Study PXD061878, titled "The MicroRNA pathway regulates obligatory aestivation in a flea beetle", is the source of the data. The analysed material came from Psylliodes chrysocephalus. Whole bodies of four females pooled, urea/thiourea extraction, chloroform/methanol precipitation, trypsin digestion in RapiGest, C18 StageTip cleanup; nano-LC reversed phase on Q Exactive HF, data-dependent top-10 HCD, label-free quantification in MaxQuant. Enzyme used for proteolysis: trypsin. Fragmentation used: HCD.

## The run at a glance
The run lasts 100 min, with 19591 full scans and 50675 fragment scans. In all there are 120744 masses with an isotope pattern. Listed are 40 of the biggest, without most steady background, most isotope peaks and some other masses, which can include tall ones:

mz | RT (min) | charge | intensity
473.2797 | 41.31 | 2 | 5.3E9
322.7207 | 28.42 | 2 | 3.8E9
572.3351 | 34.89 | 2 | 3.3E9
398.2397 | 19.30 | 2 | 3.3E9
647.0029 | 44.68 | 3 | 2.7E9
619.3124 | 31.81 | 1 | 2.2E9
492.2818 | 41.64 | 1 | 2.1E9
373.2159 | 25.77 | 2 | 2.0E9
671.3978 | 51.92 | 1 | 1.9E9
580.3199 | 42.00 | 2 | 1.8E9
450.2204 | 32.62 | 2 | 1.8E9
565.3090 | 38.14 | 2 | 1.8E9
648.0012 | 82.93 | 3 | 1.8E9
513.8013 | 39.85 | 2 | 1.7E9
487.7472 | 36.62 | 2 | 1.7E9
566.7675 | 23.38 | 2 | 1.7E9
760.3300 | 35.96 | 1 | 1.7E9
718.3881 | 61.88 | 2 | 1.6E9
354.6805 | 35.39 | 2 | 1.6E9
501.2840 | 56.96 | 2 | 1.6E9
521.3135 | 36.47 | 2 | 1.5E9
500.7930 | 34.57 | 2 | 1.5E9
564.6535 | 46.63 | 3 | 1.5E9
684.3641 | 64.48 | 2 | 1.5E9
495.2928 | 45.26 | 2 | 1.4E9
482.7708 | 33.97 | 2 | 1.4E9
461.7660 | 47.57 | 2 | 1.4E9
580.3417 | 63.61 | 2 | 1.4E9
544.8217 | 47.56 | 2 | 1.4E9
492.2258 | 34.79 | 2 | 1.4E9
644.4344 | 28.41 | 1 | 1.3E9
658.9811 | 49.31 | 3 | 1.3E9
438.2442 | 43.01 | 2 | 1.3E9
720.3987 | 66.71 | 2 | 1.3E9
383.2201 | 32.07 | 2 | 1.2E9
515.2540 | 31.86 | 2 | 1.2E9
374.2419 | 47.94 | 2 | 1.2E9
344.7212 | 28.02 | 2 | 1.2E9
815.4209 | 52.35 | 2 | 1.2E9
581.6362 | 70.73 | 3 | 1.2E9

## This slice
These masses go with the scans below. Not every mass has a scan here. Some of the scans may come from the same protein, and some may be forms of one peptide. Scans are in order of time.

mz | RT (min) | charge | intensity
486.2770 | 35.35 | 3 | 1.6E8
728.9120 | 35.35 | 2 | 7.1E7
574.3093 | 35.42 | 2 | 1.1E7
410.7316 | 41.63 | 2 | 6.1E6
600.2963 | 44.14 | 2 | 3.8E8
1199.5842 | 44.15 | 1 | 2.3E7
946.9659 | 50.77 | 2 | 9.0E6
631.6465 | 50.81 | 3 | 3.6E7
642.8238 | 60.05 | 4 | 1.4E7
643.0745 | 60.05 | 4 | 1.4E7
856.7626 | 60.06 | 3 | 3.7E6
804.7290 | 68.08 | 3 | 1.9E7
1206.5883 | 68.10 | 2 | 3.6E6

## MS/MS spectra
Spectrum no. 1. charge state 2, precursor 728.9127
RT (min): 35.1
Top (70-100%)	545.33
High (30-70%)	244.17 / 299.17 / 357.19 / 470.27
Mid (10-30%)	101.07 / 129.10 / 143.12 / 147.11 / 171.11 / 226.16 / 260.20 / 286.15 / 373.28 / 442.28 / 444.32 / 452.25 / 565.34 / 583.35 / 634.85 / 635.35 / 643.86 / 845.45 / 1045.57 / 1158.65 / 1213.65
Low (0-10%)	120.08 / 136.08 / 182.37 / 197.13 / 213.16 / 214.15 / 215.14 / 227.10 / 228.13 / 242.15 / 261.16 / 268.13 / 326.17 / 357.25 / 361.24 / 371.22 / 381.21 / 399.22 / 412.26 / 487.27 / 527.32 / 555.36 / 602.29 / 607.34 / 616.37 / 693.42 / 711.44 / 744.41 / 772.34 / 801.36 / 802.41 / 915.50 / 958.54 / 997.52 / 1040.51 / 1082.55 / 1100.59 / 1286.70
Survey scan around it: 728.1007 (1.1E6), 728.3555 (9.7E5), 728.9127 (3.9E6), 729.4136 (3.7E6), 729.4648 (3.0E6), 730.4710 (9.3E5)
Ion assignments:
m/z 147.11: y1 +K
m/z 244.17: y2 +P
m/z 357.25: y3 +L
m/z 607.34: y5 +SY
m/z 744.41: y6 +H
m/z 845.45: y7 +T
m/z 958.54: y8 +L
m/z 1045.57: y9 +S
m/z 1158.65: y10 +L
m/z 1286.70: y11 +Q
m/z 643.86: y11++
m/z 171.11: b2 +AV
m/z 299.17: b3 +Q
m/z 412.26: b4 +L
m/z 1213.65: b11
m/z 129.10: y1-H2O
m/z 226.16: y2-H2O
m/z 634.85: y11-H2O++
m/z 635.35: y11-NH3++
m/z 143.12: a2
m/z 101.07: imm. Q
m/z 136.08: imm. Y
Peptide candidates:
1) AVQLSLTHSYLPK, high

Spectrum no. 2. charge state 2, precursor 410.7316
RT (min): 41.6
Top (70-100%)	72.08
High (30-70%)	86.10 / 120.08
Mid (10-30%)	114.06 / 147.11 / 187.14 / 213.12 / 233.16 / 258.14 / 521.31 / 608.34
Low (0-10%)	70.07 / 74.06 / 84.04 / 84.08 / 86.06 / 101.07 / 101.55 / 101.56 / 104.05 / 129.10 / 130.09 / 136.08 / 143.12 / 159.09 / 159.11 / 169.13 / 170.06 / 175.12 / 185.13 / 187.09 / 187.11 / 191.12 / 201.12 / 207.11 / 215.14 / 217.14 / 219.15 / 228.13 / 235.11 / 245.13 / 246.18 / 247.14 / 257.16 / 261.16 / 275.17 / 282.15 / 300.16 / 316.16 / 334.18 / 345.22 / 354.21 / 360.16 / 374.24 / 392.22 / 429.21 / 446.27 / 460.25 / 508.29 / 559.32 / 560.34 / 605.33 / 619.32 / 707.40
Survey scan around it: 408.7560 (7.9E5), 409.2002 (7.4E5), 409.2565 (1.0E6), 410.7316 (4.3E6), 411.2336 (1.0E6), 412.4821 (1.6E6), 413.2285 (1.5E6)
Ion assignments:
m/z 147.11: y1 +K
m/z 275.17: y2 +Q
m/z 374.24: y3 +V
m/z 521.31: y4 +F
m/z 261.16: y4++
m/z 608.34: y5 +S
m/z 707.40: y6 +V
m/z 354.21: y6++
m/z 114.06: b1 +(ac)-A
m/z 213.12: b2 +V
m/z 300.16: b3 +S
m/z 129.10: y1-H2O
m/z 130.09: y1-NH3
m/z 257.16: y2-H2O
m/z 258.14: y2-NH3
m/z 282.15: b3-H2O
m/z 429.21: b4-H2O
m/z 86.06: a1
m/z 185.13: a2
m/z 159.11: internal VS-CO
m/z 187.11: internal VS
m/z 207.11: internal SF-CO
m/z 219.15: internal FV-CO
m/z 228.13: internal VQ
m/z 235.11: internal SF
m/z 247.14: internal FV
m/z 316.16: internal VSF-H2O
m/z 334.18: internal VSF
m/z 72.08: imm. V
m/z 84.04: imm. Q-NH3
m/z 84.08: imm. K-NH3
m/z 101.07: imm. Q
m/z 120.08: imm. F
Peptide candidates:
1) (ac)-AVSFVQK, high

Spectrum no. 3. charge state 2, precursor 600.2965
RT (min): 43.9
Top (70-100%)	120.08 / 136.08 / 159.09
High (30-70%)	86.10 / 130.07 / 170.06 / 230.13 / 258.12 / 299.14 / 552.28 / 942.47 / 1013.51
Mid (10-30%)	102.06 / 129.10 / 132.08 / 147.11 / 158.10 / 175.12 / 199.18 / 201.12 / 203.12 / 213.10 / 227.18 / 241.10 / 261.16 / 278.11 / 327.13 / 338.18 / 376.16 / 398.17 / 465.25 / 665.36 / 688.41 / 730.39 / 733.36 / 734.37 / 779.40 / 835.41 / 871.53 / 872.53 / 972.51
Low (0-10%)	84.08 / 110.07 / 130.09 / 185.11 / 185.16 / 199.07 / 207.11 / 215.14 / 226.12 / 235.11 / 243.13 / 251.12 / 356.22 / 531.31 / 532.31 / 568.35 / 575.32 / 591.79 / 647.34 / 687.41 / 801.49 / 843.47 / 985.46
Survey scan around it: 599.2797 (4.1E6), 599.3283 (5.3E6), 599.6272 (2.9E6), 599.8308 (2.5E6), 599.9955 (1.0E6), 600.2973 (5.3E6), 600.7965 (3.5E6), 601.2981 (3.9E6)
Ion assignments:
m/z 147.11: y1 +K
m/z 261.16: y2 +N
m/z 465.25: y4 +GF
m/z 552.28: y5 +S
m/z 665.36: y6 +L
m/z 779.40: y7 +N
m/z 942.47: y8 +Y
m/z 1013.51: y9 +A
m/z 258.12: b2 +WA
m/z 129.10: y1-H2O
m/z 130.09: y1-NH3
m/z 230.13: a2
m/z 591.79: parent-NH3++
m/z 201.12: internal LS
m/z 207.11: internal AY-CO
m/z 235.11: internal AY
m/z 278.11: internal YN
m/z 84.08: imm. K-NH3
m/z 86.10: imm. L/I
m/z 120.08: imm. F
m/z 136.08: imm. Y
m/z 159.09: imm. W
Peptide candidates:
1) WAYNLSGFNK, high

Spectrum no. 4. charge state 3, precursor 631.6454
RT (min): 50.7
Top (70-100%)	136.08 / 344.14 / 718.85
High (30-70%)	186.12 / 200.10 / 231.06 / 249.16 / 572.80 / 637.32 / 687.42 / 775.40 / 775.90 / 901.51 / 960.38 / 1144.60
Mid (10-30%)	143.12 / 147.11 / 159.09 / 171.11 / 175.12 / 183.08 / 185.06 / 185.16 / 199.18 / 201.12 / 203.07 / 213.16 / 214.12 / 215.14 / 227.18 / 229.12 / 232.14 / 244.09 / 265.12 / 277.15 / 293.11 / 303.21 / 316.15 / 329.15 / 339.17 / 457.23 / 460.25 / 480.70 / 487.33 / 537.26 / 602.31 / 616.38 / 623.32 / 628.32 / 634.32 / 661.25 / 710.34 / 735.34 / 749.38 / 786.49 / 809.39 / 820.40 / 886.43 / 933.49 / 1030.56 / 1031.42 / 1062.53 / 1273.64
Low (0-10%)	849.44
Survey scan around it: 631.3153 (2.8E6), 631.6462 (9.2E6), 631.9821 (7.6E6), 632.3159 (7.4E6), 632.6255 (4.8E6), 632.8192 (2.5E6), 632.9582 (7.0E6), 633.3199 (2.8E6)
Ion assignments:
m/z 175.12: y1 +R
m/z 303.21: y2 +K
m/z 487.33: y4 +AL
m/z 616.38: y5 +E
m/z 687.42: y6 +A
m/z 786.49: y7 +V
m/z 901.51: y8 +D
m/z 1030.56: y9 +E
m/z 1144.60: y10 +N
m/z 572.80: y10++
m/z 1273.64: y11 +E
m/z 637.32: y11++
m/z 718.85: y12++ +Y
m/z 775.40: y13++ +L
m/z 231.06: b2 +DD
m/z 344.14: b3 +I
m/z 457.23: b4 +L
m/z 628.32: y11-H2O++
m/z 710.34: y12-NH3++
m/z 203.07: a2
m/z 316.15: a3
m/z 143.12: internal VA-CO
m/z 171.11: internal VA
m/z 199.18: internal IL-CO
m/z 201.12: internal DI-CO
m/z 227.18: internal IL
m/z 229.12: internal DI
m/z 244.09: internal EN
m/z 249.16: internal LY-CO
m/z 265.12: internal YE-CO
m/z 277.15: internal LY
m/z 293.11: internal YE
m/z 136.08: imm. Y
m/z 775.90: y13++ isotope
Peptide candidates:
1) DDILYENEDVAEALKR, high

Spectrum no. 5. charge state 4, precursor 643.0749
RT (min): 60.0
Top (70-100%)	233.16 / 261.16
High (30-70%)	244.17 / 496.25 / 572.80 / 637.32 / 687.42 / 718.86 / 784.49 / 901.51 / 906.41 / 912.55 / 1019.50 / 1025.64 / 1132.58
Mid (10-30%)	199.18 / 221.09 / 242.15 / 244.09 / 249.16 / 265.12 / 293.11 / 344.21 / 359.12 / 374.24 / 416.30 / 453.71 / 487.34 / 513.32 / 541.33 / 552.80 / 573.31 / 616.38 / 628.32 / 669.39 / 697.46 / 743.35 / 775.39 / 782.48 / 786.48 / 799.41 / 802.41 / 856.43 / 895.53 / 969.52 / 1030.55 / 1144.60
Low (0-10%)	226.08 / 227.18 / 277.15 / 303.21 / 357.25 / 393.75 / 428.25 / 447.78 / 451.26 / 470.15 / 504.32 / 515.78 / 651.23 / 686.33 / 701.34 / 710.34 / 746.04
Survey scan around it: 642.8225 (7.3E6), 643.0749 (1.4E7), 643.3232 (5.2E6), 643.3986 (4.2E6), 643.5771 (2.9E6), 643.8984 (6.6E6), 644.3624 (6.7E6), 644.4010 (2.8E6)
Ion assignments:
m/z 303.21: y2 +KR
m/z 416.30: y3 +L
m/z 487.34: y4 +A
m/z 616.38: y5 +E
m/z 687.42: y6 +A
m/z 344.21: y6++
m/z 786.48: y7 +V
m/z 393.75: y7++
m/z 901.51: y8 +D
m/z 451.26: y8++
m/z 1030.55: y9 +E
m/z 515.78: y9++
m/z 1144.60: y10 +N
m/z 572.80: y10++
m/z 637.32: y11++ +E
m/z 718.86: y12++ +Y
m/z 775.39: y13++ +L
m/z 802.41: y20+++
m/z 221.09: b2 +YG
m/z 906.41: b7
m/z 453.71: b7++
m/z 1019.50: b8 +I
m/z 1132.58: b9 +L
m/z 628.32: y11-H2O++
m/z 710.34: y12-NH3++
m/z 199.18: internal IL-CO
m/z 226.08: internal EN-H2O
m/z 227.18: internal IL
m/z 244.09: internal EN
m/z 249.16: internal LY-CO
m/z 265.12: internal YE-CO
m/z 277.15: internal LY
m/z 293.11: internal YE
m/z 359.12: internal NED
Peptide candidates:
1) YGLWRDDILYENEDVAEALKR with an M+1 precursor, high

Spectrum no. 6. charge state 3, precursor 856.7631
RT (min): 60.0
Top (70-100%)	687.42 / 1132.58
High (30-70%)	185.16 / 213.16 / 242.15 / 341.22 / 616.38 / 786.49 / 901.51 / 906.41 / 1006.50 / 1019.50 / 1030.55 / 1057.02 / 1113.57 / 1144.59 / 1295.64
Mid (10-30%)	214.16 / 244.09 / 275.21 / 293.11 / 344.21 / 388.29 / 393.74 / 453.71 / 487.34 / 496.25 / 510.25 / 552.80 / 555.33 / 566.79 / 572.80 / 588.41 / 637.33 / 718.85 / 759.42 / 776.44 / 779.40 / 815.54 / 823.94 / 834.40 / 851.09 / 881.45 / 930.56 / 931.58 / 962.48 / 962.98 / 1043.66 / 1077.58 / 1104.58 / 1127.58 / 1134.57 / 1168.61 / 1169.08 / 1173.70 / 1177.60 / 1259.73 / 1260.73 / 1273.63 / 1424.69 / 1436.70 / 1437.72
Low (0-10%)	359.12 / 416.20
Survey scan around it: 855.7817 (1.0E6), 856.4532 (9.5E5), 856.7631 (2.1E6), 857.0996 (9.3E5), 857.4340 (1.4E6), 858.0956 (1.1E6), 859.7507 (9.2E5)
Compared with scan 4, this peptide measures about 675.35 Da heavier. Shared peaks include scan 4's y7, y8, y9, y10, y10++, y11, y11++ and y12++. Moved by the same mass: that scan's b2 to 906.41 (b7 here), b3 to 1019.50 (b8 here), b4 to 1132.58 (b9 here).
Ion assignments:
m/z 487.34: y4
m/z 616.38: y5 +E
m/z 687.42: y6 +A
m/z 344.21: y6++
m/z 786.49: y7 +V
m/z 393.74: y7++
m/z 901.51: y8 +D
m/z 1030.55: y9 +E
m/z 1144.59: y10 +N
m/z 572.80: y10++
m/z 1273.63: y11 +E
m/z 637.33: y11++
m/z 1436.70: y12 +Y
m/z 718.85: y12++
m/z 906.41: b7
m/z 453.71: b7++
m/z 1019.50: b8 +I
m/z 510.25: b8++
m/z 1132.58: b9 +L
m/z 566.79: b9++
m/z 1295.64: b10 +Y
m/z 1424.69: b11 +E
m/z 834.40: b13++ +NE
m/z 1127.58: y10-NH3
m/z 851.09: parent-NH3+++
m/z 244.09: internal EN
m/z 293.11: internal YE
m/z 359.12: internal NED
Peptide candidates:
1) YGLWRDDILYENEDVAEALKR, high
Probably mixed in: VLQLTSYDEEQSELDNLTVLKK (3+), giving b2 213.16, y2 275.21, b3 341.22, y3 388.29, y5 588.41, y7 815.54, y8 930.56, y11 1259.73

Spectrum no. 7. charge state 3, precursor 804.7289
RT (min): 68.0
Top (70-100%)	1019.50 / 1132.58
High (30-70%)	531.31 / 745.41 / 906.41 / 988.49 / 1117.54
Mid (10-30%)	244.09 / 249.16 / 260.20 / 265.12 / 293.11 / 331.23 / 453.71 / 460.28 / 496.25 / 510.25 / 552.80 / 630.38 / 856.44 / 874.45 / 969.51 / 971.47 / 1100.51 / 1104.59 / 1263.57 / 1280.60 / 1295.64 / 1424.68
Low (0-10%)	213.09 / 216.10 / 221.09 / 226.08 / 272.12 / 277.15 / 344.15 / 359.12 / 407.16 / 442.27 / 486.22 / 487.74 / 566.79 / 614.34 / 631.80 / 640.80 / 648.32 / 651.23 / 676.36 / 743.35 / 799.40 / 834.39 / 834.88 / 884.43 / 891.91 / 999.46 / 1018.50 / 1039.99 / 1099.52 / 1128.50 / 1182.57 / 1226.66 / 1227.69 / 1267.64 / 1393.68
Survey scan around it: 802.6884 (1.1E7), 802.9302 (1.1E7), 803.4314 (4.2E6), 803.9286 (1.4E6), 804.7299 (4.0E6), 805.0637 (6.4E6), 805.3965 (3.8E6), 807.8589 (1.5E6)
Relative to scan 6, the neutral mass is about 156.10 Da lighter. Recurring here: scan 6's b7++, b8, b8++, b9, b9++, b10, b11 and b13++. Shifted by that mass: that scan's y4 to 331.23 (y3 here), y5 to 460.28 (y4 here), y6 to 531.31 (y5 here), y7 to 630.38 (y6 here), y8 to 745.41 (y7 here).
Ion assignments:
m/z 260.20: y2 +LK
m/z 331.23: y3 +A
m/z 460.28: y4 +E
m/z 531.31: y5 +A
m/z 630.38: y6 +V
m/z 745.41: y7 +D
m/z 874.45: y8 +E
m/z 988.49: y9 +N
m/z 1117.54: y10 +E
m/z 1280.60: y11 +Y
m/z 640.80: y11++
m/z 1393.68: y12 +L
m/z 221.09: b2 +YG
m/z 676.36: b5 +LWR
m/z 906.41: b7 +DD
m/z 453.71: b7++
m/z 1019.50: b8 +I
m/z 510.25: b8++
m/z 1132.58: b9 +L
m/z 566.79: b9++
m/z 1295.64: b10 +Y
m/z 648.32: b10++
m/z 1424.68: b11 +E
m/z 834.39: b13++ +NE
m/z 442.27: y4-H2O
m/z 856.44: y8-H2O
m/z 971.47: y9-NH3
m/z 1099.52: y10-H2O
m/z 1100.51: y10-NH3
m/z 1263.57: y11-NH3
m/z 631.80: y11-H2O++
m/z 1104.59: a9
m/z 1267.64: a10
m/z 216.10: internal EN-CO
m/z 226.08: internal EN-H2O
m/z 244.09: internal EN
m/z 249.16: internal LY-CO
m/z 265.12: internal YE-CO
m/z 272.12: internal AEA
m/z 277.15: internal LY
m/z 293.11: internal YE
m/z 344.15: internal DDI
m/z 359.12: internal NED
m/z 407.16: internal YEN
Peptide candidates:
1) YGLWRDDILYENEDVAEALK, high

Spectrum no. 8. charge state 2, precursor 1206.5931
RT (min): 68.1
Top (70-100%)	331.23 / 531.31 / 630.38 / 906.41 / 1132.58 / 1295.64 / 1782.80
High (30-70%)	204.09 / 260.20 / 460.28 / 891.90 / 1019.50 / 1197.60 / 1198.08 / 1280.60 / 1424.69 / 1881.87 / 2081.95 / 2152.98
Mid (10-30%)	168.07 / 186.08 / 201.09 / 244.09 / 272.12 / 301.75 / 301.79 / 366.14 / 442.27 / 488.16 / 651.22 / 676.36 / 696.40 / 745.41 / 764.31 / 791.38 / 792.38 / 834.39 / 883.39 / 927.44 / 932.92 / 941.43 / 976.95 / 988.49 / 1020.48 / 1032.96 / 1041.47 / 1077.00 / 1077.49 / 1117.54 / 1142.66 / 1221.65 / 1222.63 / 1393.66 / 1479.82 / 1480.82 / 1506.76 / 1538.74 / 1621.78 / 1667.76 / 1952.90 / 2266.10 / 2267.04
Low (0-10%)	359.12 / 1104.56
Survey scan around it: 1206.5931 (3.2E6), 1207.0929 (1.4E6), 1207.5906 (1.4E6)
Same neutral mass as scan 7, in a different charge state and at about the same time. The peaks in common include that scan's y4, y5, y6, y7, y9, y10, y11 and y12.
Ion assignments:
m/z 260.20: y2 +LK
m/z 331.23: y3 +A
m/z 460.28: y4 +E
m/z 531.31: y5 +A
m/z 630.38: y6 +V
m/z 745.41: y7 +D
m/z 988.49: y9 +NE
m/z 1117.54: y10 +E
m/z 1280.60: y11 +Y
m/z 1393.66: y12 +L
m/z 1506.76: y13 +I
m/z 1621.78: y14 +D
m/z 676.36: b5
m/z 791.38: b6 +D
m/z 906.41: b7 +D
m/z 1019.50: b8 +I
m/z 1132.58: b9 +L
m/z 1295.64: b10 +Y
m/z 1424.69: b11 +E
m/z 1538.74: b12 +N
m/z 1667.76: b13 +E
m/z 834.39: b13++
m/z 1782.80: b14 +D
m/z 891.90: b14++
m/z 1881.87: b15 +V
m/z 941.43: b15++
m/z 1952.90: b16 +A
m/z 976.95: b16++
m/z 2081.95: b17 +E
m/z 1041.47: b17++
m/z 2152.98: b18 +A
m/z 1077.00: b18++
m/z 442.27: y4-H2O
m/z 883.39: b14-NH3++
m/z 932.92: b15-NH3++
m/z 1032.96: b17-NH3++
m/z 1197.60: parent-H2O++
m/z 1198.08: parent-NH3++
m/z 201.09: internal AE
m/z 244.09: internal EN
m/z 272.12: internal AEA
m/z 359.12: internal NED
m/z 488.16: internal ENED
Peptide candidates:
1) YGLWRDDILYENEDVAEALK, high

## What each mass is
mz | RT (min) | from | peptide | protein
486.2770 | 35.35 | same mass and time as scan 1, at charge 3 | AVQLSLTHSYLPK | Cytochrome b-c1 complex subunit 7 (A0A9P0GG24)
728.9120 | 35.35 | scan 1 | AVQLSLTHSYLPK | Cytochrome b-c1 complex subunit 7 (A0A9P0GG24)
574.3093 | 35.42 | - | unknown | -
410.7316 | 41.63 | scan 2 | (ac)-AVSFVQK | Cytochrome b-c1 complex subunit 7 (A0A9P0GG24)
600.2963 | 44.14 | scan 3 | WAYNLSGFNK | Cytochrome b-c1 complex subunit 7 (A0A9P0GG24)
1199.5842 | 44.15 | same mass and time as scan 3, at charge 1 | WAYNLSGFNK | Cytochrome b-c1 complex subunit 7 (A0A9P0GG24)
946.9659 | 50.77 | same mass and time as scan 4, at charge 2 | DDILYENEDVAEALKR | Cytochrome b-c1 complex subunit 7 (A0A9P0GG24)
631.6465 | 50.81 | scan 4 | DDILYENEDVAEALKR | Cytochrome b-c1 complex subunit 7 (A0A9P0GG24)
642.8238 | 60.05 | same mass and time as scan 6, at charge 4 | YGLWRDDILYENEDVAEALKR | Cytochrome b-c1 complex subunit 7 (A0A9P0GG24)
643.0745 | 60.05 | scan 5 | YGLWRDDILYENEDVAEALKR with an M+1 precursor | Cytochrome b-c1 complex subunit 7 (A0A9P0GG24)
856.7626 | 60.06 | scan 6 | YGLWRDDILYENEDVAEALKR | Cytochrome b-c1 complex subunit 7 (A0A9P0GG24)
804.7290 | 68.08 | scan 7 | YGLWRDDILYENEDVAEALK | Cytochrome b-c1 complex subunit 7 (A0A9P0GG24)
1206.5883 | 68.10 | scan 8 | YGLWRDDILYENEDVAEALK | Cytochrome b-c1 complex subunit 7 (A0A9P0GG24)

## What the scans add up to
- Scans 1, 2, 3, 4, 5, 6, 7 and 8: 6 peptides of Cytochrome b-c1 complex subunit 7 (PSYICH_LOCUS14193, A0A9P0GG24). These scans cover residues 2-8, 18-48 and 64-76 of its 110 residues.